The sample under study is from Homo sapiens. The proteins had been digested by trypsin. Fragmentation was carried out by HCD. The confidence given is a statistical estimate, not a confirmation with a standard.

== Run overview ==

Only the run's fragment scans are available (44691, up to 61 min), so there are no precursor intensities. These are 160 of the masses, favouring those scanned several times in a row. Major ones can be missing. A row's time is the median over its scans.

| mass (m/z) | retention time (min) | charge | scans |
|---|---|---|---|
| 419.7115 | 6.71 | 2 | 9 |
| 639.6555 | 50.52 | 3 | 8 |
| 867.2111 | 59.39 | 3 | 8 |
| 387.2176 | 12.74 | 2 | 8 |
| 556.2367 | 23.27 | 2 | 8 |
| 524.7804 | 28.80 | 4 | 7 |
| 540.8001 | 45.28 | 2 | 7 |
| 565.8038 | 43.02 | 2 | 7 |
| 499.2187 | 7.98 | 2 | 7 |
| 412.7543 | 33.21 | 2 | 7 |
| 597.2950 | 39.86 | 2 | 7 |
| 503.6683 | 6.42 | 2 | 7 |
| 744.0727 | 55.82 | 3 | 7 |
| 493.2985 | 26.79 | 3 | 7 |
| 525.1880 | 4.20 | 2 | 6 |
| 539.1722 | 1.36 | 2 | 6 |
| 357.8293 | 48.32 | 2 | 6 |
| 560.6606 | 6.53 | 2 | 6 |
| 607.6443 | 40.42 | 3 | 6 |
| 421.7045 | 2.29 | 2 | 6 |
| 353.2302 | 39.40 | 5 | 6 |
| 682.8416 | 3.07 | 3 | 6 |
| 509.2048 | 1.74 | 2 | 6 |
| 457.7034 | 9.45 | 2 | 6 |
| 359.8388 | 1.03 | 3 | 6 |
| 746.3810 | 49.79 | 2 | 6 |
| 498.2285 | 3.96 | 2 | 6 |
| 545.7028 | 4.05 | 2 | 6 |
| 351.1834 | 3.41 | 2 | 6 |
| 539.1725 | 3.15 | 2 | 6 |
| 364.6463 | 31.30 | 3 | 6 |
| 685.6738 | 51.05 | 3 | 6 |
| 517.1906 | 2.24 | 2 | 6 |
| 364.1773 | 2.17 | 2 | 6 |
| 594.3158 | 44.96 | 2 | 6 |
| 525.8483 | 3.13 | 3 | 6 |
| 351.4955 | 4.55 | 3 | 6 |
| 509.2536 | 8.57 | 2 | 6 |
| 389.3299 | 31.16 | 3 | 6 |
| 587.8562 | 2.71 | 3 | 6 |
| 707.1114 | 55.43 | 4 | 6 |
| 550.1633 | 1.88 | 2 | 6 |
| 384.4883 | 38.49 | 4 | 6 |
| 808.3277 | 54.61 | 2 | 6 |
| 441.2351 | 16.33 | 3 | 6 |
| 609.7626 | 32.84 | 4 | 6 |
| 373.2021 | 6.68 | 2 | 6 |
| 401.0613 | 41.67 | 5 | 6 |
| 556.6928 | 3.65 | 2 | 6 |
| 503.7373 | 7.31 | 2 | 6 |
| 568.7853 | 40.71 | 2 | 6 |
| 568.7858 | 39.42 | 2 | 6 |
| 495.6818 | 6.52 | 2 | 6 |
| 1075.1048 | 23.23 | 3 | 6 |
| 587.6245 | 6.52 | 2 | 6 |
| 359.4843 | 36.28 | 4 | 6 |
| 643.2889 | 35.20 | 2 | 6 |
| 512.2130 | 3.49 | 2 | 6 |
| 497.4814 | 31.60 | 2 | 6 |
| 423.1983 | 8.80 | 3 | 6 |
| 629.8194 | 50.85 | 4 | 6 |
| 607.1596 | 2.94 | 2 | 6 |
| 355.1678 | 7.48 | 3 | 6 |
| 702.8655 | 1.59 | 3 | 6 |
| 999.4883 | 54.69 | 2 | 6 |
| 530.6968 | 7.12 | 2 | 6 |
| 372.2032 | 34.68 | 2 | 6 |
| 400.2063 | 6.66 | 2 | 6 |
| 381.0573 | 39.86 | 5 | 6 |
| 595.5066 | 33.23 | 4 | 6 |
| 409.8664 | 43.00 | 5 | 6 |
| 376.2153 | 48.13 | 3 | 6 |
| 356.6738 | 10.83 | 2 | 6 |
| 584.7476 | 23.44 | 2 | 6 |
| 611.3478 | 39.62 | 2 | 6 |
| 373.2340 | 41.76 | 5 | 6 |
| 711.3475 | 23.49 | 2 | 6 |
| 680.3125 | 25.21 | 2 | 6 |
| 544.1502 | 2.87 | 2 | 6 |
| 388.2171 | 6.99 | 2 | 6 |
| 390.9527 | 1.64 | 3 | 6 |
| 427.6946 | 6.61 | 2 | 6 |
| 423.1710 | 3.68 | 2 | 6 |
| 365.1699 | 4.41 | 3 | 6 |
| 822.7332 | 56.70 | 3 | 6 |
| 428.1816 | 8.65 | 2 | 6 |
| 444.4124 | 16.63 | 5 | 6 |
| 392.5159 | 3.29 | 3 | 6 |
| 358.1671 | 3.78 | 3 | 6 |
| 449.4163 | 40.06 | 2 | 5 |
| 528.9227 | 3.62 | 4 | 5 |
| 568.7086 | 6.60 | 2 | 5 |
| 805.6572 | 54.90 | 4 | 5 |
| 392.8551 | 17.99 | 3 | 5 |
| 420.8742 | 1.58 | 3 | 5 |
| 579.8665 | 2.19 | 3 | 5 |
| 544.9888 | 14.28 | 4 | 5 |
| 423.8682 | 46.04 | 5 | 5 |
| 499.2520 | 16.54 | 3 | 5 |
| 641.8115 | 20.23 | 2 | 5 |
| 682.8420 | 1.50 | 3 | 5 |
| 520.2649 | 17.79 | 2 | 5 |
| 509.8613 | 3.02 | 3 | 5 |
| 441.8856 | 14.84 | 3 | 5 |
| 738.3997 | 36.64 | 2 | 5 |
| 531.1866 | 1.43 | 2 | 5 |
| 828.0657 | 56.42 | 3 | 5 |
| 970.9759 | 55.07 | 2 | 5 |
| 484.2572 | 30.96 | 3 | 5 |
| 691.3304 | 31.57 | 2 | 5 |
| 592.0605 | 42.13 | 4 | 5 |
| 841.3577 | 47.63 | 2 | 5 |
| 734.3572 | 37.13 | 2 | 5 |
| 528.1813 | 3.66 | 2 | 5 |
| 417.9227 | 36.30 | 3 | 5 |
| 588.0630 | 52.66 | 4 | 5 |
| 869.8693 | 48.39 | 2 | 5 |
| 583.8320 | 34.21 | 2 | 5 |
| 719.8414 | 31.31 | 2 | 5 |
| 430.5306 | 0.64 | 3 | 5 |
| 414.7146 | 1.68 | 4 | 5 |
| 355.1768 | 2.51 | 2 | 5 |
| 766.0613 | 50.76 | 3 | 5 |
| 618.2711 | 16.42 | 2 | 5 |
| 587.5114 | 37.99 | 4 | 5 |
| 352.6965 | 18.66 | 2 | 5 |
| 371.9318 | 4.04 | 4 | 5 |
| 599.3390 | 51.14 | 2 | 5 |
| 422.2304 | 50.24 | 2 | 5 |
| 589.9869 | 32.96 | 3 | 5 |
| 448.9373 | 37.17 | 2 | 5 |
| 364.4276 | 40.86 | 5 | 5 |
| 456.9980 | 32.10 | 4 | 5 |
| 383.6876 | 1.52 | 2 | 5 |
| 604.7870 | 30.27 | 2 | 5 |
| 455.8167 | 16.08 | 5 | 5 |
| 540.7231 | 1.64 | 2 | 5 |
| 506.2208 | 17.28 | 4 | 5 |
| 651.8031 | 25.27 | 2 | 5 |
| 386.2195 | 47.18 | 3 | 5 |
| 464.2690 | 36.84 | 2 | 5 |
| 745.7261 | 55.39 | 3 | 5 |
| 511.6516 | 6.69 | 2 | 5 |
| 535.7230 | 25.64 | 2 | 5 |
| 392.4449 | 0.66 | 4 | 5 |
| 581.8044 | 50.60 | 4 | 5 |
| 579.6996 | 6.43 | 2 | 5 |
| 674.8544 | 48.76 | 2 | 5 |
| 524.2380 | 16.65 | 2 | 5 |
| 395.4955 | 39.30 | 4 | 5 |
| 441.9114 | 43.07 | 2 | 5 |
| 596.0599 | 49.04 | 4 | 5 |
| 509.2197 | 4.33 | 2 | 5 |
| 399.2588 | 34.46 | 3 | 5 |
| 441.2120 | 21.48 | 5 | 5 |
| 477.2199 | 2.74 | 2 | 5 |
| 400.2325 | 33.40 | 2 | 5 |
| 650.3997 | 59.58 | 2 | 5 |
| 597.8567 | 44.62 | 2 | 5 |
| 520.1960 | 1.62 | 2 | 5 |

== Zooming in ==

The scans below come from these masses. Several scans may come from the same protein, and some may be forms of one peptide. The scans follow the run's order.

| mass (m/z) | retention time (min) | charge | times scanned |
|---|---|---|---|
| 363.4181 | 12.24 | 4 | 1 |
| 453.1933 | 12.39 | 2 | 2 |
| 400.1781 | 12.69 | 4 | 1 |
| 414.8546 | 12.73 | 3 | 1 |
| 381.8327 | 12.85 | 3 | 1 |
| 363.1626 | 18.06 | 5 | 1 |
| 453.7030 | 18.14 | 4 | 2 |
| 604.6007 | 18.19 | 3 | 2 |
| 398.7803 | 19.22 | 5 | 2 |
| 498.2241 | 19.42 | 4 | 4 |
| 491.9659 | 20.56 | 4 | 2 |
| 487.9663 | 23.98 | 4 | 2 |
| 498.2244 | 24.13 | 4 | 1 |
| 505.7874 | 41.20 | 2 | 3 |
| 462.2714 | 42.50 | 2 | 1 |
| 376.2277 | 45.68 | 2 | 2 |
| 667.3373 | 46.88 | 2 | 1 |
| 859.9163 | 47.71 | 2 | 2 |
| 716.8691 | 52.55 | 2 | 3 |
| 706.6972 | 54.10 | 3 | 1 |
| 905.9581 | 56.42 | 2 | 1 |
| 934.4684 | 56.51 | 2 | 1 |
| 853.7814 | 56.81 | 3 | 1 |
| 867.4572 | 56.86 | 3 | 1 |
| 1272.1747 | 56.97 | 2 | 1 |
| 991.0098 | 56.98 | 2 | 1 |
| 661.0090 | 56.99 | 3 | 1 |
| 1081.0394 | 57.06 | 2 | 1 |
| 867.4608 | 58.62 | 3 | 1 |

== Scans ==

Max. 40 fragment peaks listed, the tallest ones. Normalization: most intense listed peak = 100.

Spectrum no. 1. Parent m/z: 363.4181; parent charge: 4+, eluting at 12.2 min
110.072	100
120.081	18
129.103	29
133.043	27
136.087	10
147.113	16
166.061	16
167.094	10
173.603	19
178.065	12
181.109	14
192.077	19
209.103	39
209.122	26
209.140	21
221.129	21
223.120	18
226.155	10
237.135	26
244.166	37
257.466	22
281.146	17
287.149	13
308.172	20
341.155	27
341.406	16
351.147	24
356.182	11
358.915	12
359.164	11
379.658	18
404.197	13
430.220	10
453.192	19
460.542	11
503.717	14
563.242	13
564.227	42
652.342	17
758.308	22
Possible sequences:
1) AHVHTFGHC(+57.02)C(+57.02)PK (prob. 0.99)
Ion assignments: immonium H = 110.072, immonium F = 120.081, y1-H2O = 129.103, immonium C(cam) = 133.043, y1 = 147.113, a2 = 181.109, b2 = 209.103, int(HV-CO) = 209.140, b4++ = 223.120, y2-H2O = 226.155, int(HV) = 237.135, y2 = 244.166, b3 = 308.172, y5++ = 351.147, precursor-H2O++++ = 358.915, precursor-NH3++++ = 359.164, y6++ = 379.658, y3 = 404.197, y7++ = 453.192, y11+++ = 460.542, y8++ = 503.717, y9-H2O++ = 563.242, y4 = 564.227, y6 = 758.308

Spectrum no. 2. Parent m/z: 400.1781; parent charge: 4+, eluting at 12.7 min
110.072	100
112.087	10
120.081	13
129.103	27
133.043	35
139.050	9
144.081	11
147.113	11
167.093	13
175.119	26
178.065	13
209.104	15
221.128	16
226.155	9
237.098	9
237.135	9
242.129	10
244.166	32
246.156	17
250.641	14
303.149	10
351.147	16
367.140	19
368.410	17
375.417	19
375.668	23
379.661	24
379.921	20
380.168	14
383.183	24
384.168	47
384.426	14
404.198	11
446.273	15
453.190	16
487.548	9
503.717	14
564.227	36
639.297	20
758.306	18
Relative to scan 1, this peptide measures about 147.04 Da heavier. Recurring here: that scan's y2, y3, y4, y5++, y6, y6++, y7++ and y8++.
Possible sequences:
1) M(+15.99)AHVHTFGHC(+57.02)C(+57.02)PK (prob. 0.80)
2) MAHVH(+15.99)TFGHC(+57.02)C(+57.02)PK (prob. 0.10)
3) MAH(+15.99)VHTFGHC(+57.02)C(+57.02)PK (prob. 0.10)
Positional isomers that this scan does not fully resolve.
Ion assignments for the first candidate: immonium H = 110.072, immonium F = 120.081, y1-H2O = 129.103, immonium C(cam) = 133.043, y1 = 147.113, y2-H2O = 226.155, y2 = 244.166, y5++ = 351.147, y6++ = 379.661, y3 = 404.198, y7++ = 453.190, y8++ = 503.717, y4 = 564.227, y6 = 758.306

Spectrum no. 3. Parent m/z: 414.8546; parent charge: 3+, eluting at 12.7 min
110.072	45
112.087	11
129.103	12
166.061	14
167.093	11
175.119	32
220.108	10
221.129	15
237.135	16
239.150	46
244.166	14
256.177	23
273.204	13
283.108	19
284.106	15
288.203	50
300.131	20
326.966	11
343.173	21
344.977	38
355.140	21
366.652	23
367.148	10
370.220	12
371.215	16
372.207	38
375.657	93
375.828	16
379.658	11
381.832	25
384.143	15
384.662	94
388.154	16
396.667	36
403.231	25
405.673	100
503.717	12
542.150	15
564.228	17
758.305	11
Against scan 1, this peptide measures about 208.10 Da lighter. Recurring here: that scan's y2, y4, y6, y6++ and y8++.
Possible sequences:
1) VHTFGHC(+57.02)C(+57.02)PK (prob. 0.55)
2) other (prob. 0.45)
Ion assignments: immonium H = 110.072, y1-H2O = 129.103, b2 = 237.135, y2 = 244.166, y6++ = 379.658, y9+++ = 381.832, y8++ = 503.717, y4 = 564.228, y6 = 758.305

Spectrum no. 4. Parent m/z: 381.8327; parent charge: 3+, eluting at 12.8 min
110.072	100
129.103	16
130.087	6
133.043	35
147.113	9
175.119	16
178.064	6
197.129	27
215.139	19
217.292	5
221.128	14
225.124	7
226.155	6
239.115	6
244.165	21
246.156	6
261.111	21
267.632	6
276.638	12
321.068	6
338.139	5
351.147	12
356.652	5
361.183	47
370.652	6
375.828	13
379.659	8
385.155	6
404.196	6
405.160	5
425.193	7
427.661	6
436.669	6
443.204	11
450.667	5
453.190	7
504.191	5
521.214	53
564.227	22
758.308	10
Relative to scan 1, this peptide measures about 307.17 Da lighter. Recurring here: scan 1's y1, y2, y3, y4, y5++, y6, y6++ and y7++.
Possible sequences:
1) HTFGHC(+57.02)C(+57.02)PK (prob. 0.99)
Ion assignments: immonium H = 110.072, y1-H2O = 129.103, y1-NH3 = 130.087, immonium C(cam) = 133.043, y1 = 147.113, y2-H2O = 226.155, b2 = 239.115, y2 = 244.165, int(C(+57.02)C(+57.02)) = 321.068, y5++ = 351.147, b6++ = 370.652, precursor-H2O+++ = 375.828, y6++ = 379.659, y3 = 404.196, b4-H2O = 425.193, b4 = 443.204, b7++ = 450.667, y7++ = 453.190, y4 = 564.227, y6 = 758.308

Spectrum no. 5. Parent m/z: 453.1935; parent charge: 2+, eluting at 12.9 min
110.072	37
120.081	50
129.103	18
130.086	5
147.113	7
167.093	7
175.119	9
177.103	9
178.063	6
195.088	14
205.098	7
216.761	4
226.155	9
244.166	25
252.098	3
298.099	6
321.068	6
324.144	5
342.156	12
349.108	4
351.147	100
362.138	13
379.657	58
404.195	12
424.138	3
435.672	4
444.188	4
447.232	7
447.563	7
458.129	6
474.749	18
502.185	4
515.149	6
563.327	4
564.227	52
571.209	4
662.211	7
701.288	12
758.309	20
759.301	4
Compared with scan 4, this peptide measures about 238.10 Da lighter. Recurring here: that scan's y1, y2, y3, y4, y5++, y6 and y6++. Moved by the same mass: scan 4's b4 to 205.098 (b2 here).
Possible sequences:
1) FGHC(+57.02)C(+57.02)PK (prob. 0.99)
Ion assignments: immonium H = 110.072, immonium F = 120.081, y1-H2O = 129.103, y1-NH3 = 130.086, y1 = 147.113, int(GH-CO) = 167.093, a2 = 177.103, int(GH) = 195.088, b2 = 205.098, y2-H2O = 226.155, y2 = 244.166, int(HC(+57.02)) = 298.099, int(C(+57.02)C(+57.02)) = 321.068, b3-H2O = 324.144, b3 = 342.156, y5++ = 351.147, y6++ = 379.657, y3 = 404.195, precursor-H2O++ = 444.188, int(HC(+57.02)C(+57.02)) = 458.129, b4 = 502.185, int(GHC(+57.02)C(+57.02)) = 515.149, y4 = 564.227, b5 = 662.211, y5 = 701.288, y6 = 758.309

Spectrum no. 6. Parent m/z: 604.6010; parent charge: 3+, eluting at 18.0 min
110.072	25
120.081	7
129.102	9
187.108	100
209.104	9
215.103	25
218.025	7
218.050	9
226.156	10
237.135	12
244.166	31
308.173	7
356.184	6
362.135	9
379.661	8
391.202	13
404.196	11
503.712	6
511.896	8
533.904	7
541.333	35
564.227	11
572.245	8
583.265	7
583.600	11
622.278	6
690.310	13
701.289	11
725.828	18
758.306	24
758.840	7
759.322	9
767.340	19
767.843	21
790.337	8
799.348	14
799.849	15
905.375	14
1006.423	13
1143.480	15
Compared with scan 1, this peptide measures about 361.14 Da heavier. The peaks in common include that scan's y2, y3, y4, y6, y6++ and y8++.
Possible sequences:
1) DVM(+15.99)AHVHTFGHC(+57.02)C(+57.02)PK (prob. 0.99)
Ion assignments: immonium H = 110.072, immonium F = 120.081, y1-H2O = 129.102, a2 = 187.108, int(AH) = 209.104, b2 = 215.103, y2-H2O = 226.156, int(HV) = 237.135, y2 = 244.166, int(AHV) = 308.173, b3 = 362.135, y6++ = 379.661, y3 = 404.196, y8++ = 503.712, y4 = 564.227, y9++ = 572.245, precursor-CH4SO+++ = 583.265, precursor-CH4SO+++ isotope = 583.600, y11++ = 690.310, y5 = 701.289, y12++ = 725.828, y6 = 758.306, y13-CH4SO++ = 767.340, y13-CH4SO++ isotope = 767.843, y13-H2O++ = 790.337, y13++ = 799.348, y13++ isotope = 799.849, y7 = 905.375, y8 = 1006.423, y9 = 1143.480

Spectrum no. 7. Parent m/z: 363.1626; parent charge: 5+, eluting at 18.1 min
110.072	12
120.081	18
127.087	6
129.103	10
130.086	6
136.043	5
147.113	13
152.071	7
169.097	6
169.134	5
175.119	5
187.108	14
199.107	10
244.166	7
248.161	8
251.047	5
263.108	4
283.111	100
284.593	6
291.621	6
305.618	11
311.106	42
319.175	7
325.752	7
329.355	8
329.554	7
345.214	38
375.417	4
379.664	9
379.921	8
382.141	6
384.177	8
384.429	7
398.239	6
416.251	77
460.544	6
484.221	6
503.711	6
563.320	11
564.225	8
Same neutral mass as scan 6, in a different charge state and at about the same time. Recurring here: that scan's y2, y4, y6++ and y8++.
Possible sequences:
1) DVM(+15.99)AHVHTFGHC(+57.02)C(+57.02)PK (prob. 0.60)
2) other (prob. 0.40)
Ion assignments: immonium H = 110.072, immonium F = 120.081, y1-H2O = 129.103, y1-NH3 = 130.086, y1 = 147.113, a2 = 187.108, y2 = 244.166, y6++ = 379.664, y11+++ = 460.544, y12+++ = 484.221, y8++ = 503.711, y4 = 564.225

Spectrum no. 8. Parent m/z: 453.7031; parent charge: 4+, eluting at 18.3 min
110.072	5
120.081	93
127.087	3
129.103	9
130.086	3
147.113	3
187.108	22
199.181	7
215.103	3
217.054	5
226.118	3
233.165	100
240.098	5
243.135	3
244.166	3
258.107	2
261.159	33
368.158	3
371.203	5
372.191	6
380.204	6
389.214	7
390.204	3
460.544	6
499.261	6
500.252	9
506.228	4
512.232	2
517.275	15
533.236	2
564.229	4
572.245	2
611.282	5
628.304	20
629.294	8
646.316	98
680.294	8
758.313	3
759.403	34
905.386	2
Same neutral mass as scan 6, in a different charge state and at about the same time. The peaks in common include scan 6's b2, y2, y4, y6, y7 and y9++.
Possible sequences:
1) DVM(+15.99)AHVHTFGHC(+57.02)C(+57.02)PK (prob. 0.85)
2) other (prob. 0.15)
Ion assignments: immonium H = 110.072, immonium F = 120.081, y1-H2O = 129.103, y1-NH3 = 130.086, y1 = 147.113, a2 = 187.108, b2 = 215.103, y2 = 244.166, y11+++ = 460.544, y13+++ = 533.236, y4 = 564.229, y9++ = 572.245, y6 = 758.313, y7 = 905.386

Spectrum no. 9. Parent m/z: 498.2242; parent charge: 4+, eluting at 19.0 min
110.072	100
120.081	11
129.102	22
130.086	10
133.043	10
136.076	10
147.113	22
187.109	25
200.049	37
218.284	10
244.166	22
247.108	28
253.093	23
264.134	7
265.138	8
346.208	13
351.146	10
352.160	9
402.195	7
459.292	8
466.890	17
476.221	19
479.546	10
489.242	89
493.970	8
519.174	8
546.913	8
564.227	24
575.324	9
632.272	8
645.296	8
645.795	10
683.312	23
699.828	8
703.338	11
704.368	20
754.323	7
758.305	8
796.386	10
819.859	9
Possible sequences:
1) HDVMAHVH(+57.02)TFGHC(+57.02)C(+57.02)PK (prob. 0.35)
2) HDVMAH(+57.02)VHTFGHC(+57.02)C(+57.02)PK (prob. 0.35)
3) other (prob. 0.30)
Positional isomers that this scan does not fully resolve.
Ion assignments for the first candidate: immonium H = 110.072, immonium F = 120.081, y1-H2O = 129.102, y1-NH3 = 130.086, immonium C(cam) = 133.043, y1 = 147.113, y2 = 244.166, b2 = 253.093, y5++ = 351.146, b3 = 352.160, b12+++ = 476.221, y11+++ = 479.546, precursor-NH3++++ = 493.970, y13+++ = 546.913, y4 = 564.227, b11++ = 645.296, b11++ isotope = 645.795, y6 = 758.305, y13++ = 819.859

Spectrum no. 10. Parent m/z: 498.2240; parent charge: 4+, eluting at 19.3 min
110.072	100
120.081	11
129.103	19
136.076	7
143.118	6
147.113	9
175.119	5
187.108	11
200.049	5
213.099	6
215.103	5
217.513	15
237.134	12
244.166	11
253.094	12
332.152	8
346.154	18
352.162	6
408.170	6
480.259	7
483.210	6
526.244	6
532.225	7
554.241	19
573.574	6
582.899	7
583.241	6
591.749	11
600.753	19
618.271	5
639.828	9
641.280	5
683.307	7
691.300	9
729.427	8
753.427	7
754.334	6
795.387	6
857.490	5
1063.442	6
Possible sequences:
1) HDVMAHVHTFGH(+57.02)C(+57.02)C(+57.02)PK (prob. 0.70)
2) other (prob. 0.30)
Ion assignments: immonium H = 110.072, immonium F = 120.081, y1-H2O = 129.103, y1 = 147.113, int(DV-CO) = 187.108, int(DV) = 215.103, int(HV) = 237.134, y2 = 244.166, b2 = 253.094, b6++ = 346.154, b3 = 352.162, y6++ = 408.170, b4 = 483.210, a5 = 526.244, y8++ = 532.225, b5 = 554.241, b14+++ = 582.899, y9-H2O++ = 591.749, y9++ = 600.753, y15+++ = 618.271, y10-H2O++ = 641.280, b6 = 691.300, y12++ = 754.334, y8 = 1063.442

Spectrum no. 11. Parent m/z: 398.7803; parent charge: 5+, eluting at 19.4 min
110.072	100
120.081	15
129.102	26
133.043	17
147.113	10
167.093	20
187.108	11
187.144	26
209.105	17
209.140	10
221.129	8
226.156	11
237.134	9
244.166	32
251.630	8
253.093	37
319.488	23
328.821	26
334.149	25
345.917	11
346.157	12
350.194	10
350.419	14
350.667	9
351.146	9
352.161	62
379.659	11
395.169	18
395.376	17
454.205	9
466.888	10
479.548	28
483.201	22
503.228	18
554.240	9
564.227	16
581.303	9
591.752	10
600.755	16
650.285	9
Against scan 1, the neutral mass is about 539.22 Da heavier. Recurring here: that scan's y1, y2, y4, y5++ and y6++.
Possible sequences:
1) HDVMAHVH(+57.02)TFGHC(+57.02)C(+57.02)PK (prob. 0.70)
2) HDVMAHVHTFGH(+57.02)C(+57.02)C(+57.02)PK (prob. 0.15)
3) other (prob. 0.15)
Positional isomers that this scan does not fully resolve.
Ion assignments for the first candidate: immonium H = 110.072, immonium F = 120.081, y1-H2O = 129.102, immonium C(cam) = 133.043, y1 = 147.113, int(AH) = 209.105, int(HV-CO) = 209.140, y2-H2O = 226.156, int(HV) = 237.134, y2 = 244.166, b2 = 253.093, b8+++ = 328.821, b3-H2O = 334.149, b6++ = 346.157, y5++ = 351.146, b3 = 352.161, y6++ = 379.659, precursor-NH3^5 = 395.376, y11+++ = 479.548, b4 = 483.201, y12+++ = 503.228, b5 = 554.240, y4 = 564.227, y9-H2O++ = 591.752, y9++ = 600.755, y10++ = 650.285

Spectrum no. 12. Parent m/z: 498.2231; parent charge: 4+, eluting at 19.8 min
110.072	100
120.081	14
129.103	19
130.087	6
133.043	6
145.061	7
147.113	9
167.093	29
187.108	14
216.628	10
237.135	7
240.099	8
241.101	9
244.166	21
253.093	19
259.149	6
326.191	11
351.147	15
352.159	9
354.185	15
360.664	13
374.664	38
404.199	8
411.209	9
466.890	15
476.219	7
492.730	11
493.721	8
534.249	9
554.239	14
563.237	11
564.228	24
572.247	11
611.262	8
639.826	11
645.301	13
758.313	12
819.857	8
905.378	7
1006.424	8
Against scan 1, this peptide measures about 539.22 Da heavier. The peaks in common include that scan's y1, y2, y3, y4, y5++ and y6. Moved by the same mass, divided by the ion's charge: that scan's b4++ to 492.730 (b8++ here).
Possible sequences:
1) HDVMAH(+57.02)VHTFGHC(+57.02)C(+57.02)PK (prob. 0.65)
2) other (prob. 0.35)
Ion assignments: immonium H = 110.072, immonium F = 120.081, y1-H2O = 129.103, y1-NH3 = 130.087, immonium C(cam) = 133.043, y1 = 147.113, int(VH) = 237.135, y2 = 244.166, b2 = 253.093, y5++ = 351.147, b3 = 352.159, b6++ = 374.664, y3 = 404.199, b12+++ = 476.219, b8++ = 492.730, precursor-H2O++++ = 493.721, b9-H2O++ = 534.249, b5 = 554.239, y9-H2O++ = 563.237, y4 = 564.228, y9++ = 572.247, b11++ = 645.301, y6 = 758.313, y13++ = 819.857, y7 = 905.378, y8 = 1006.424

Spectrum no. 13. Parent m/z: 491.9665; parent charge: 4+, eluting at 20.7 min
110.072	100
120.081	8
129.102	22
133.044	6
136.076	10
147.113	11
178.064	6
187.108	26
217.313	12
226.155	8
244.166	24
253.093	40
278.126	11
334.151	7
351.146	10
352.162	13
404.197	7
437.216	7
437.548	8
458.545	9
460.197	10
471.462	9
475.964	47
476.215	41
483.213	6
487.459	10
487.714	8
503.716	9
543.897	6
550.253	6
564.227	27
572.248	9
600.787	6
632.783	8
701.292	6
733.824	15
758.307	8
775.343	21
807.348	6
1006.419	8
Relative to scan 8, the neutral mass is about 153.05 Da heavier. The peaks in common include that scan's y1, y2, y4, y6 and y9++.
Possible sequences:
1) HDVM(+15.99)AH(+15.99)VHTFGHC(+57.02)C(+57.02)PK (prob. 0.60)
2) HDVM(+15.99)AHVH(+15.99)TFGHC(+57.02)C(+57.02)PK (prob. 0.10)
3) other (prob. 0.30)
Positional isomers that this scan does not fully resolve.
Ion assignments for the first candidate: immonium H = 110.072, immonium F = 120.081, y1-H2O = 129.102, immonium C(cam) = 133.044, y1 = 147.113, y2-H2O = 226.155, y2 = 244.166, b2 = 253.093, b3-H2O = 334.151, y5++ = 351.146, b3 = 352.162, y3 = 404.197, precursor-CH4SO++++ = 475.964, precursor-CH4SO++++ isotope = 476.215, precursor-H2O++++ = 487.459, precursor-H2O++++ isotope = 487.714, y8++ = 503.716, y4 = 564.227, y9++ = 572.248, b11++ = 632.783, y5 = 701.292, y12++ = 733.824, y6 = 758.307, y13-CH4SO++ = 775.343, y13++ = 807.348, y8 = 1006.419

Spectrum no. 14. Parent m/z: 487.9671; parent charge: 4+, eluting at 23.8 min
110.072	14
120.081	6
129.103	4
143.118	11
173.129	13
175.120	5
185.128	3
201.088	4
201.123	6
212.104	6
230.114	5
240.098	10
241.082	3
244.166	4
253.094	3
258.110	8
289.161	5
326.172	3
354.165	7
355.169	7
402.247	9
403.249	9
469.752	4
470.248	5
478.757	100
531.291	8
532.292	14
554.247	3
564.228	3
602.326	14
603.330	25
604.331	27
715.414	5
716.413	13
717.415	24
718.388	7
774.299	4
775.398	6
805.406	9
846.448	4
Possible sequences:
1) HDVMAHVHTFGH(+15.99)C(+57.02)C(+57.02)PK (prob. 0.20)
2) HDVM(+15.99)AHVHTFGHC(+57.02)C(+57.02)PK (prob. 0.15)
3) other (prob. 0.65)
Positional isomers that this scan does not fully resolve.
Ion assignments for the first candidate: immonium H = 110.072, immonium F = 120.081, y1-H2O = 129.103, y2 = 244.166, b2 = 253.094, y4 = 564.228, y6 = 774.299

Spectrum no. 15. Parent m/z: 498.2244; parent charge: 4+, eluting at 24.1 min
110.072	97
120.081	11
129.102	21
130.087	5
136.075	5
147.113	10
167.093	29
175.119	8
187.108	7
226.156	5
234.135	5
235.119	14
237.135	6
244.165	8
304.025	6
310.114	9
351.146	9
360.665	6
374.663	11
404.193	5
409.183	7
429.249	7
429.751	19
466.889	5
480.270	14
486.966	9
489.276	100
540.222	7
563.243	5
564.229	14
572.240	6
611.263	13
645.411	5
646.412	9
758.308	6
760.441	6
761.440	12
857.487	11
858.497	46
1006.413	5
Possible sequences:
1) (+57.02)-HDVMAHVHTFGHC(+57.02)C(+57.02)PK (prob. 0.35)
2) H(+57.02)DVMAHVHTFGHC(+57.02)C(+57.02)PK (prob. 0.30)
3) HD(+57.02)VMAHVHTFGHC(+57.02)C(+57.02)PK (prob. 0.10)
4) other (prob. 0.25)
Positional isomers that this scan does not fully resolve.
Ion assignments for the first candidate: immonium H = 110.072, immonium F = 120.081, y1-H2O = 129.102, y1-NH3 = 130.087, y1 = 147.113, a1 = 167.093, y2-H2O = 226.156, int(HV) = 237.135, y2 = 244.165, b2 = 310.114, y5++ = 351.146, b6++ = 374.663, y3 = 404.193, b3 = 409.183, b4 = 540.222, y9-H2O++ = 563.243, y4 = 564.229, y9++ = 572.240, b5 = 611.263, y6 = 758.308

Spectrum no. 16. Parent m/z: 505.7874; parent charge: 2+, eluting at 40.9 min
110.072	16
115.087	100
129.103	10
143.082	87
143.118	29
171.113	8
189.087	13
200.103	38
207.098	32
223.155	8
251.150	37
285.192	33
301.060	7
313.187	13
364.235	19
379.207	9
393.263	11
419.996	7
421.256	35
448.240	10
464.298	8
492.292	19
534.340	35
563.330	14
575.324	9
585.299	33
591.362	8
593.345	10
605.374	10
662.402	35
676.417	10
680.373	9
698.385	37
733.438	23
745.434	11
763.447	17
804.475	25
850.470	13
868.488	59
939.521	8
Possible sequences:
1) AAGIIHLGATS (prob. 0.99)
Ion assignments: immonium H = 110.072, a2 = 115.087, b2 = 143.082, int(GI-CO) = 143.118, int(GI) = 171.113, y2-H2O = 189.087, b3 = 200.103, y2 = 207.098, int(IH-CO) = 223.155, int(IH) = 251.150, a4 = 285.192, b4 = 313.187, int(IIH) = 364.235, int(HLGA) = 379.207, int(GIIH) = 421.256, y5 = 448.240, b6 = 563.330, y6 = 585.299, b7 = 676.417, y7-H2O = 680.373, y7 = 698.385, b8 = 733.438, b9 = 804.475, y9-H2O = 850.470, y9 = 868.488, y10 = 939.521

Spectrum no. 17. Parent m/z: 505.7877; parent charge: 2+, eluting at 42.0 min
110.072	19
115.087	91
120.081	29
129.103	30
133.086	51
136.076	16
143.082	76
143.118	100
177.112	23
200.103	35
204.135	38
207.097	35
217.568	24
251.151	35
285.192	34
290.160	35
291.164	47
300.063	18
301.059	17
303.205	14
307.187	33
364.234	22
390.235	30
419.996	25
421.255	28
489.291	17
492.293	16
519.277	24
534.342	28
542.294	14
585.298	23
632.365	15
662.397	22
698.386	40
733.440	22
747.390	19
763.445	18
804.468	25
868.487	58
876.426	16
Same precursor as scan 16. The peaks in common include that scan's b2, b3, b8, b9, y2, y6, y7 and y9.
Possible sequences:
1) AAGIIHLGATS (prob. 0.99)
Ion assignments: immonium H = 110.072, a2 = 115.087, b2 = 143.082, b3 = 200.103, y2 = 207.097, int(IIH) = 364.234, int(GIIH) = 421.255, y6 = 585.298, y7 = 698.386, b8 = 733.440, b9 = 804.468, y9 = 868.487

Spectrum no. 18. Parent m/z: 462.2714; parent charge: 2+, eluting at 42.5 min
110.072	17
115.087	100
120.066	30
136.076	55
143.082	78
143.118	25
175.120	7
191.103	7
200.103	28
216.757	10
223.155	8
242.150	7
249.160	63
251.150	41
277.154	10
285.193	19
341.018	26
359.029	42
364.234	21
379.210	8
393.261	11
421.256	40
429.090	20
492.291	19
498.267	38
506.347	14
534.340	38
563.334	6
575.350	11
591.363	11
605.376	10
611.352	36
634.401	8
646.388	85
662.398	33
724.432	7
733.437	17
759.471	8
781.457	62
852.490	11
Compared with scan 16, this peptide measures about 87.03 Da lighter. Recurring here: scan 16's b2, b3, b6 and b8. Moved by the same mass: that scan's y2 to 120.066 (y1 here), y6 to 498.267 (y5 here), y7 to 611.352 (y6 here), y9 to 781.457 (y8 here), y10 to 852.490 (y9 here).
Possible sequences:
1) AAGIIHLGAT (prob. 0.99)
Ion assignments: immonium H = 110.072, a2 = 115.087, y1 = 120.066, b2 = 143.082, y2 = 191.103, b3 = 200.103, int(IH-CO) = 223.155, int(AGI) = 242.150, int(IH) = 251.150, int(IIH) = 364.234, int(HLGA) = 379.210, int(GIIH) = 421.256, y5 = 498.267, b6 = 563.334, y6 = 611.352, y7 = 724.432, b8 = 733.437, y8 = 781.457, y9 = 852.490

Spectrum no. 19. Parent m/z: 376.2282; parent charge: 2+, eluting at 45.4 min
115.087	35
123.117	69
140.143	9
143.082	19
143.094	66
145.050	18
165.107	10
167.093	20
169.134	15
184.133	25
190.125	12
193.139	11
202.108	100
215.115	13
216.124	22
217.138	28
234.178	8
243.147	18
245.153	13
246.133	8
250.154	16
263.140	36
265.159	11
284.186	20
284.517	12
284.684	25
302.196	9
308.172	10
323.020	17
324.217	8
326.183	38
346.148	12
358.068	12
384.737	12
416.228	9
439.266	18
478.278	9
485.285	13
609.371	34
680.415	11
Compared with scan 18, this peptide measures about 172.09 Da lighter. Recurring here: scan 18's b2. Moved by the same mass: scan 18's y5 to 326.183 (y3 here), y6 to 439.266 (y4 here), y8 to 609.371 (y6 here), y9 to 680.415 (y7 here).
Possible sequences:
1) AAGIIHLG (prob. 0.95)
Ion assignments: a2 = 115.087, b2 = 143.082, y3-H2O = 308.172, y3 = 326.183, y4 = 439.266, y6 = 609.371, y7 = 680.415

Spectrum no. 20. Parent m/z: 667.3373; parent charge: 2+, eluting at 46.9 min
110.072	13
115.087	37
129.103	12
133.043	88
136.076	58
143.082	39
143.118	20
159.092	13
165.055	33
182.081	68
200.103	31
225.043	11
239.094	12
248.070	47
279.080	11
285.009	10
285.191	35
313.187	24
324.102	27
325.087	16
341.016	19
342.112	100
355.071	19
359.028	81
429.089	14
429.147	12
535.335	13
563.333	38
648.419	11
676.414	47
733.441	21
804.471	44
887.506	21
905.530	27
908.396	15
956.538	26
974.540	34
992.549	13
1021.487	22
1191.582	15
Against scan 17, this peptide measures about 323.10 Da heavier. Recurring here: that scan's b2, b3, b8 and b9. Shifted by that mass: scan 17's y6 to 908.396 (y8 here), y7 to 1021.487 (y9 here), y9 to 1191.582 (y11 here).
Possible sequences:
1) AAGIIHLGATSC(+57.02)Y (prob. 0.99)
Ion assignments: immonium H = 110.072, a2 = 115.087, immonium C(cam) = 133.043, immonium Y = 136.076, b2 = 143.082, y1 = 182.081, b3 = 200.103, int(SC(+57.02)) = 248.070, a4 = 285.191, b4 = 313.187, y2-H2O = 324.102, y2 = 342.112, y3 = 429.147, a6 = 535.335, b6 = 563.333, a7 = 648.419, b7 = 676.414, b8 = 733.441, b9 = 804.471, b10-H2O = 887.506, b10 = 905.530, y8 = 908.396, b11-H2O = 974.540, b11 = 992.549, y9 = 1021.487, y11 = 1191.582

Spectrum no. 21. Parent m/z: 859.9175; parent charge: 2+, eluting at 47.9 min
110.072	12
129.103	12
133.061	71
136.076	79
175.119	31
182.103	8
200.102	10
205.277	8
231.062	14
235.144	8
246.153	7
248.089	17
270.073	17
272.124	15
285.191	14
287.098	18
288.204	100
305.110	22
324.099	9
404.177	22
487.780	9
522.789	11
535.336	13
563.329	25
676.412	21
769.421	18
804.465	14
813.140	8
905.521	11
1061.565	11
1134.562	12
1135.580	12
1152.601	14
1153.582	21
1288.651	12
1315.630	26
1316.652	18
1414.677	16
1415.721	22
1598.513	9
Against scan 20, this peptide measures about 385.16 Da heavier. Recurring here: scan 20's b3, b6, b7, b9 and b10.
Possible sequences:
1) AAGIIHLGATSC(+57.02)YVGDN (prob. 0.99)
Ion assignments: immonium H = 110.072, y1 = 133.061, immonium Y = 136.076, b3 = 200.102, y2-NH3 = 231.062, y2 = 248.089, int(VGD) = 272.124, y3-H2O = 287.098, y3 = 305.110, int(C(+57.02)Y) = 324.099, y4 = 404.177, b11-H2O++ = 487.780, a6 = 535.336, b6 = 563.329, b7 = 676.412, b9 = 804.465, b10 = 905.521, b12-H2O = 1134.562, b12 = 1152.601, b13 = 1315.630

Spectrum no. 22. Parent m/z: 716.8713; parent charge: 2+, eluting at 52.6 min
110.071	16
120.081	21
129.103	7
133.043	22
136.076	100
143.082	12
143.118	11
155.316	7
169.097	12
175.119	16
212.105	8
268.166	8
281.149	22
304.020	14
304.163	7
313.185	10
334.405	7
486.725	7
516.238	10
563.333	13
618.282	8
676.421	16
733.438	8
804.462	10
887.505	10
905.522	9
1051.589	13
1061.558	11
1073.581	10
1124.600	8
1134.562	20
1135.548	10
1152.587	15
Against scan 20, this peptide measures about 99.07 Da heavier. Recurring here: scan 20's b2, b4, b6, b7, b8, b9 and b10. Shifted by that mass: that scan's y1 to 281.149 (y2 here).
Possible sequences:
1) AAGIIHLGATSC(+57.02)YV (prob. 0.99)
Ion assignments: immonium H = 110.071, immonium C(cam) = 133.043, immonium Y = 136.076, b2 = 143.082, y2 = 281.149, b4 = 313.185, b6 = 563.333, b7 = 676.421, b8 = 733.438, b9 = 804.462, b10-H2O = 887.505, b10 = 905.522, b12-H2O = 1134.562, b12 = 1152.587

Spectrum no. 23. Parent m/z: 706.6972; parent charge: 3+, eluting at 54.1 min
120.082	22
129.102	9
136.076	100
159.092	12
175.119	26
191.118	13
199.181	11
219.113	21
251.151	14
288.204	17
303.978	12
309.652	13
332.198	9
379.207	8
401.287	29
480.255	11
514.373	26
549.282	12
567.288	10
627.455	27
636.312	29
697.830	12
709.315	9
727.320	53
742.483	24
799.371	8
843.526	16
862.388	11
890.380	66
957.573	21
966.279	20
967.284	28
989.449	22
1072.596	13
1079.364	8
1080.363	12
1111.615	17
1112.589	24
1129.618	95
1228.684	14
Possible sequences:
1) HLGATSC(+57.02)YVGDNTDLIILR (prob. 0.99)
Ion assignments: immonium Y = 136.076, y1 = 175.119, b2 = 251.151, y2 = 288.204, b4 = 379.207, y3 = 401.287, b5 = 480.255, y4 = 514.373, b6-H2O = 549.282, b6 = 567.288, y5 = 627.455, b7-H2O = 709.315, b7 = 727.320, y6 = 742.483, y7 = 843.526, a8 = 862.388, b8 = 890.380, y8 = 957.573, b9 = 989.449, y9 = 1072.596, y10-H2O = 1111.615, y10-NH3 = 1112.589, y10 = 1129.618, y11 = 1228.684

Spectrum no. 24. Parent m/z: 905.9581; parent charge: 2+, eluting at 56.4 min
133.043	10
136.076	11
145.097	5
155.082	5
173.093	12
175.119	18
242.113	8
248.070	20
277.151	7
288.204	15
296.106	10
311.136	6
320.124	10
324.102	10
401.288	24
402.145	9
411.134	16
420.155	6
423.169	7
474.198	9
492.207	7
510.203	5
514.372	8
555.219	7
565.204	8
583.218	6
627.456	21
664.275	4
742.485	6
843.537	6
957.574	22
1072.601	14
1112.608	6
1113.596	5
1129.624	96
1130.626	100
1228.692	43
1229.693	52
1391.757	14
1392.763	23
Against scan 23, this peptide measures about 307.17 Da lighter. The peaks in common include that scan's y4, y5, y6, y7, y8, y9, y10 and y11. Shifted by that mass: scan 23's b5 to 173.093 (b2 here), b7 to 420.155 (b4 here), b8 to 583.218 (b5 here).
Possible sequences:
1) ATSC(+57.02)YVGDNTDLIILR (prob. 0.99)
Ion assignments: immonium C(cam) = 133.043, immonium Y = 136.076, a2 = 145.097, b2-H2O = 155.082, b2 = 173.093, y1 = 175.119, b3-H2O = 242.113, int(SC(+57.02)) = 248.070, y2 = 288.204, int(C(+57.02)Y-CO) = 296.106, int(C(+57.02)Y) = 324.102, y3 = 401.288, b4-H2O = 402.145, int(SC(+57.02)Y) = 411.134, b4 = 420.155, int(C(+57.02)YV) = 423.169, int(SC(+57.02)YV) = 510.203, y4 = 514.372, b5-H2O = 565.204, b5 = 583.218, y5 = 627.456, b6-H2O = 664.275, y6 = 742.485, y7 = 843.537, y8 = 957.574, y9 = 1072.601, y10 = 1129.624, y10 isotope = 1130.626, y11 = 1228.692, y11 isotope = 1229.693, y12 = 1391.757, y12 isotope = 1392.763

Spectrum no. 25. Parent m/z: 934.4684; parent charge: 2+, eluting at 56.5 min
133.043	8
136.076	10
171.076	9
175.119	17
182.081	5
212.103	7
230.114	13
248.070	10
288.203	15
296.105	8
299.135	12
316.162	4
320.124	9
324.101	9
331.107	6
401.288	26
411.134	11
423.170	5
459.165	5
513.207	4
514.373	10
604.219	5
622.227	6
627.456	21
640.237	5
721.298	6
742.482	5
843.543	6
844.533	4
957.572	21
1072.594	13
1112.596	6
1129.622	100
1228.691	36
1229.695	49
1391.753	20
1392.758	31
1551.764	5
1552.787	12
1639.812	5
Against scan 24, this peptide measures about 57.02 Da heavier. Shared peaks include scan 24's y4, y5, y6, y8, y9, y10, y11 and y12. Moved by the same mass: scan 24's b2 to 230.114 (b3 here), b5 to 640.237 (b6 here).
Possible sequences:
1) GATSC(+57.02)YVGDNTDLIILR (prob. 0.99)
Ion assignments: immonium C(cam) = 133.043, immonium Y = 136.076, y1 = 175.119, b3-H2O = 212.103, b3 = 230.114, int(SC(+57.02)) = 248.070, y2 = 288.203, int(C(+57.02)Y-CO) = 296.105, b4-H2O = 299.135, int(C(+57.02)Y) = 324.101, y3 = 401.288, int(SC(+57.02)Y) = 411.134, int(C(+57.02)YV) = 423.170, b5-H2O = 459.165, y4 = 514.373, b6-H2O = 622.227, y5 = 627.456, b6 = 640.237, b7-H2O = 721.298, y6 = 742.482, y8 = 957.572, y9 = 1072.594, y10-NH3 = 1112.596, y10 = 1129.622, y11 = 1228.691, y11 isotope = 1229.695, y12 = 1391.753, y12 isotope = 1392.758

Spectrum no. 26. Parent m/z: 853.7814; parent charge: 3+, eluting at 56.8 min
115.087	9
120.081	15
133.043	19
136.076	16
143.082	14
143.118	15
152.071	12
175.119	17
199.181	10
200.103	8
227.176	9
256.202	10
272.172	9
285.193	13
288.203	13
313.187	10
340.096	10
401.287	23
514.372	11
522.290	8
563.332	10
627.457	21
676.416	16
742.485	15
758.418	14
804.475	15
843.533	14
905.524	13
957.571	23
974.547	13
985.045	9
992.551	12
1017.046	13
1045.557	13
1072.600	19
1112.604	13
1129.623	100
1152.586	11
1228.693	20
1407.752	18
Possible sequences: none found

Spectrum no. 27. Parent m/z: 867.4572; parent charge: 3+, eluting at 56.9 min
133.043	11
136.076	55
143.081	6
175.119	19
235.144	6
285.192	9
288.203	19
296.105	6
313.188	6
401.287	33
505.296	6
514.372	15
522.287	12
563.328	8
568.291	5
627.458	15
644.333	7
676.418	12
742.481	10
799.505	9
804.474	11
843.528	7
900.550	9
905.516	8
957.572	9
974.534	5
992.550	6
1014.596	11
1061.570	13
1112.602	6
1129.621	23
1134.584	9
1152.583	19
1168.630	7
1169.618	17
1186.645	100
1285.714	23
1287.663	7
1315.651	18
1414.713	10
Possible sequences:
1) AAGIIHLGATSC(+57.02)YVGDNTD(+57.02)LIILR (prob. 0.45)
2) AAGIIHLGATSC(+57.02)YVGD(+57.02)NTDLIILR (prob. 0.25)
3) other (prob. 0.30)
Positional isomers that this scan does not fully resolve.
Ion assignments for the first candidate: immonium C(cam) = 133.043, immonium Y = 136.076, b2 = 143.081, y1 = 175.119, a4 = 285.192, y2 = 288.203, b4 = 313.188, y3 = 401.287, y4 = 514.372, b6 = 563.328, y5 = 627.458, b7 = 676.418, y6 = 799.505, b9 = 804.474, y7 = 900.550, b10 = 905.516, b11-H2O = 974.534, b11 = 992.550, y8 = 1014.596, y9-NH3 = 1112.602, y9 = 1129.621, b12-H2O = 1134.584, b12 = 1152.583, y10-H2O = 1168.630, y10-NH3 = 1169.618, y10 = 1186.645, y11 = 1285.714, b13 = 1315.651, b14 = 1414.713

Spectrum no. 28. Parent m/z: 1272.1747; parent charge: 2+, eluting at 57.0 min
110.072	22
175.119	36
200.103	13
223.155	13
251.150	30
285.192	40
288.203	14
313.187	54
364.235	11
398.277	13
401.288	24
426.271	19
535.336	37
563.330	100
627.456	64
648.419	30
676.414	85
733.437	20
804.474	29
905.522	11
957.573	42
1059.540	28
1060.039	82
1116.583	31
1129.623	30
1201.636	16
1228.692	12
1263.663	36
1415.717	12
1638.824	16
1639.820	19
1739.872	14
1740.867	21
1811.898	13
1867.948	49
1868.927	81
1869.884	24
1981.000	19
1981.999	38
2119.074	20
Compared with scan 23, the neutral mass is about 425.27 Da heavier. Shared peaks include that scan's y1, y2, y3, y5, y8, y10 and y11. Shifted by that mass: scan 23's b2 to 676.414 (b7 here), b4 to 804.474 (b9 here), b5 to 905.522 (b10 here).
Possible sequences:
1) AAGIIHLGATSC(+57.02)YVGDNTDLIILR (prob. 0.99)
Ion assignments: immonium H = 110.072, y1 = 175.119, b3 = 200.103, int(IH-CO) = 223.155, int(IH) = 251.150, a4 = 285.192, y2 = 288.203, b4 = 313.187, int(IIH) = 364.235, a5 = 398.277, y3 = 401.288, b5 = 426.271, a6 = 535.336, b6 = 563.330, y5 = 627.456, a7 = 648.419, b7 = 676.414, b8 = 733.437, b9 = 804.474, b10 = 905.522, y8 = 957.573, y19++ = 1059.540, y10 = 1129.623, y11 = 1228.692, precursor-NH3++ = 1263.663, y14 = 1638.824, y14 isotope = 1639.820, y15 = 1739.872, y15 isotope = 1740.867, y18 = 1981.000, y18 isotope = 1981.999

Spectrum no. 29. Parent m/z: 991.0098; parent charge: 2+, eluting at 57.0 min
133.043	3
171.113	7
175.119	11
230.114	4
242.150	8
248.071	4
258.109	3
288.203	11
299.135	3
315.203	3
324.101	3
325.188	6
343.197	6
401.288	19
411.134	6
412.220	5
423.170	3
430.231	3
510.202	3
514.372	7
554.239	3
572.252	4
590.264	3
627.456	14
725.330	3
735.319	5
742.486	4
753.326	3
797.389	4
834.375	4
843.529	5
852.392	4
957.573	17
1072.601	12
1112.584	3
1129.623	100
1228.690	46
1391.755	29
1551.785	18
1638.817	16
Against scan 25, this peptide measures about 113.08 Da heavier. Recurring here: scan 25's y4, y5, y6, y8, y9, y10, y11 and y12. Shifted by that mass: scan 25's b3 to 343.197 (b4 here), b6 to 753.326 (b7 here).
Possible sequences:
1) LGATSC(+57.02)YVGDNTDLIILR (prob. 0.99)
Ion assignments: immonium C(cam) = 133.043, b2 = 171.113, y1 = 175.119, int(GAT) = 230.114, b3 = 242.150, int(SC(+57.02)) = 248.071, y2 = 288.203, a4 = 315.203, int(C(+57.02)Y) = 324.101, b4-H2O = 325.188, b4 = 343.197, y3 = 401.288, int(SC(+57.02)Y) = 411.134, b5-H2O = 412.220, int(C(+57.02)YV) = 423.170, b5 = 430.231, int(SC(+57.02)YV) = 510.202, y4 = 514.372, b6-H2O = 572.252, b6 = 590.264, y5 = 627.456, a7 = 725.330, b7-H2O = 735.319, y6 = 742.486, b7 = 753.326, b8-H2O = 834.375, y7 = 843.529, b8 = 852.392, y8 = 957.573, y9 = 1072.601, y10 = 1129.623, y11 = 1228.690, y12 = 1391.755, y13 = 1551.785, y14 = 1638.817

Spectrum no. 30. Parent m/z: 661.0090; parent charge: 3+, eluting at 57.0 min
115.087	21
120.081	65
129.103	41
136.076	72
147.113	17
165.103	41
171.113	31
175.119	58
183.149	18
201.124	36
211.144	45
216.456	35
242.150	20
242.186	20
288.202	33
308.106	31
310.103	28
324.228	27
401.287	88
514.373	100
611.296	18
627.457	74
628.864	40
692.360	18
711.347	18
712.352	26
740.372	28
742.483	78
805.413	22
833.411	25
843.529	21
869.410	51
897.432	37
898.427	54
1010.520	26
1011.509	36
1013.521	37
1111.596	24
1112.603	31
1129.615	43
Same neutral mass as scan 29, in a different charge state and at about the same time. Shared peaks include that scan's y1, y2, y3, y4, y5, y6, y7 and y10.
Possible sequences:
1) LGATSC(+57.02)YVGDNTDLIILR (prob. 0.99)
Ion assignments: immonium Y = 136.076, b2 = 171.113, y1 = 175.119, b3 = 242.150, y2 = 288.202, y3 = 401.287, y4 = 514.373, y5 = 627.457, y6 = 742.483, y7 = 843.529, y16-NH3++ = 897.432, y10-H2O = 1111.596, y10-NH3 = 1112.603, y10 = 1129.615

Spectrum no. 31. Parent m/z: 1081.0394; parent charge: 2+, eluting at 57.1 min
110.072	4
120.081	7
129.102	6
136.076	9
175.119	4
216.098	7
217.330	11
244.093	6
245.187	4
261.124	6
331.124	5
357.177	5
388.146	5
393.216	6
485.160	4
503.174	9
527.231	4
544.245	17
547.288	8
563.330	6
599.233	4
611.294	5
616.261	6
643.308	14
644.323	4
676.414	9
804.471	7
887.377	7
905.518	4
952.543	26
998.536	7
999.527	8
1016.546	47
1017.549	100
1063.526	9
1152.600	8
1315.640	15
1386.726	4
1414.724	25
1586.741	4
Relative to scan 28, the neutral mass is about 382.27 Da lighter. Recurring here: scan 28's b6, b7, b9 and b10. Shifted by that mass: that scan's y5 to 245.187 (y2 here).
Possible sequences:
1) AAGIIHLGATSC(+57.02)YVGDNTDLI (prob. 0.90)
Ion assignments: immonium H = 110.072, immonium Y = 136.076, y2 = 245.187, int(DNT) = 331.124, int(GDNT) = 388.146, b6 = 563.330, b7 = 676.414, b9 = 804.471, b10 = 905.518, b12 = 1152.600, b13 = 1315.640, a14 = 1386.726, b14 = 1414.724, b16 = 1586.741

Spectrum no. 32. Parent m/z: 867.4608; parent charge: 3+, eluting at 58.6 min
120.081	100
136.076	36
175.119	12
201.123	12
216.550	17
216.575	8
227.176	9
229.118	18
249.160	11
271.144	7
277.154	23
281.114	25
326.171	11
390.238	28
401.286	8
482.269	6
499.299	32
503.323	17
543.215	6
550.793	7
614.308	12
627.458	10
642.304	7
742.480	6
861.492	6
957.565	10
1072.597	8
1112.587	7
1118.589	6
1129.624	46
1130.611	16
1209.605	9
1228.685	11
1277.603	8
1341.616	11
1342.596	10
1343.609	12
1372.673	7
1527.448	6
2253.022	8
Possible sequences:
1) AAGIIH(+57.02)LGATSC(+57.02)YVGDNTDLIILR (prob. 0.30)
2) (+57.02)-AAGIIHLGATSC(+57.02)YVGDNTDLIILR (prob. 0.05)
3) other (prob. 0.65)
Positional isomers that this scan does not fully resolve.
Ion assignments for the first candidate: immonium Y = 136.076, y1 = 175.119, y3 = 401.286, y5 = 627.458, y6 = 742.480, b9 = 861.492, y8 = 957.565, y9 = 1072.597, y10-NH3 = 1112.587, y10 = 1129.624, b12 = 1209.605, y11 = 1228.685, b13 = 1372.673

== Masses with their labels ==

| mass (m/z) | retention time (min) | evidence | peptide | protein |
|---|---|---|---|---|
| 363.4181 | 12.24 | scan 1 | AHVHTFGHC(+57.02)C(+57.02)PK | ADSL |
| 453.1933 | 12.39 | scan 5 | FGHC(+57.02)C(+57.02)PK | ADSL |
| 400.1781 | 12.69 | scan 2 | M(+15.99)AHVHTFGHC(+57.02)C(+57.02)PK (site uncertain) | ADSL |
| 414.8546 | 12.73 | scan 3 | VHTFGHC(+57.02)C(+57.02)PK (uncertain) | ADSL, if the peptide is right |
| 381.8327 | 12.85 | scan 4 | HTFGHC(+57.02)C(+57.02)PK | ADSL |
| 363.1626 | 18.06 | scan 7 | DVM(+15.99)AHVHTFGHC(+57.02)C(+57.02)PK (uncertain) | ADSL, if the peptide is right |
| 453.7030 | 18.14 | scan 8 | DVM(+15.99)AHVHTFGHC(+57.02)C(+57.02)PK | ADSL |
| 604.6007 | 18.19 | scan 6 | DVM(+15.99)AHVHTFGHC(+57.02)C(+57.02)PK | ADSL |
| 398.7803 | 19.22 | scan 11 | HDVMAHVH(+57.02)TFGHC(+57.02)C(+57.02)PK (site uncertain) | ADSL |
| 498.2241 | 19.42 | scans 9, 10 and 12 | HDVMAHVHTFGH(+57.02)C(+57.02)C(+57.02)PK (uncertain) | ADSL, if the peptide is right |
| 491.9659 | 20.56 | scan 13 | HDVM(+15.99)AH(+15.99)VHTFGHC(+57.02)C(+57.02)PK (uncertain) | ADSL, if the peptide is right |
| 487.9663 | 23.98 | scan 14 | HDVMAHVHTFGH(+15.99)C(+57.02)C(+57.02)PK (only a guess) | ADSL, if the peptide is right |
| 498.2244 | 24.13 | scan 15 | (+57.02)-HDVMAHVHTFGHC(+57.02)C(+57.02)PK (only a guess) | ADSL, if the peptide is right |
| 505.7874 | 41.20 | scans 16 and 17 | AAGIIHLGATS | ADSL |
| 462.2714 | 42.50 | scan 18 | AAGIIHLGAT | ADSL |
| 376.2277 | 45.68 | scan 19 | AAGIIHLG | ADSL |
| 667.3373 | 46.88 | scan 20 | AAGIIHLGATSC(+57.02)Y | ADSL |
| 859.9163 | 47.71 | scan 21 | AAGIIHLGATSC(+57.02)YVGDN | ADSL |
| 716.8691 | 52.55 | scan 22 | AAGIIHLGATSC(+57.02)YV | ADSL |
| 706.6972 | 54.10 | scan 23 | HLGATSC(+57.02)YVGDNTDLIILR | ADSL |
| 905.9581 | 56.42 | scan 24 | ATSC(+57.02)YVGDNTDLIILR | ADSL |
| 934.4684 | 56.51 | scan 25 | GATSC(+57.02)YVGDNTDLIILR | ADSL |
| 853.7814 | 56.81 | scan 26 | unassigned | - |
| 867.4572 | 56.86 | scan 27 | AAGIIHLGATSC(+57.02)YVGDNTD(+57.02)LIILR (only a guess) | ADSL, if the peptide is right |
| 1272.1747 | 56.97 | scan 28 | AAGIIHLGATSC(+57.02)YVGDNTDLIILR | ADSL |
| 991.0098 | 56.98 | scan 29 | LGATSC(+57.02)YVGDNTDLIILR | ADSL |
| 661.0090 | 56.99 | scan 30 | LGATSC(+57.02)YVGDNTDLIILR | ADSL |
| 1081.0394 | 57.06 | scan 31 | AAGIIHLGATSC(+57.02)YVGDNTDLI | ADSL |
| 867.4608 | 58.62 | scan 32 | AAGIIH(+57.02)LGATSC(+57.02)YVGDNTDLIILR (only a guess) | ADSL, if the peptide is right |

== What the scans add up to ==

- Scans 1, 2, 4, 5, 6, 8, 11, 16, 17, 18, 19, 20, 21, 22, 23, 24, 25, 28, 29, 30 and 31: 18 peptides of Adenylosuccinate lyase (ADSL, P30566). These scans cover residues 86-125 of its 484 residues. Scans 3, 7, 9, 10, 12, 13, 14, 15, 27 and 32 may belong here too.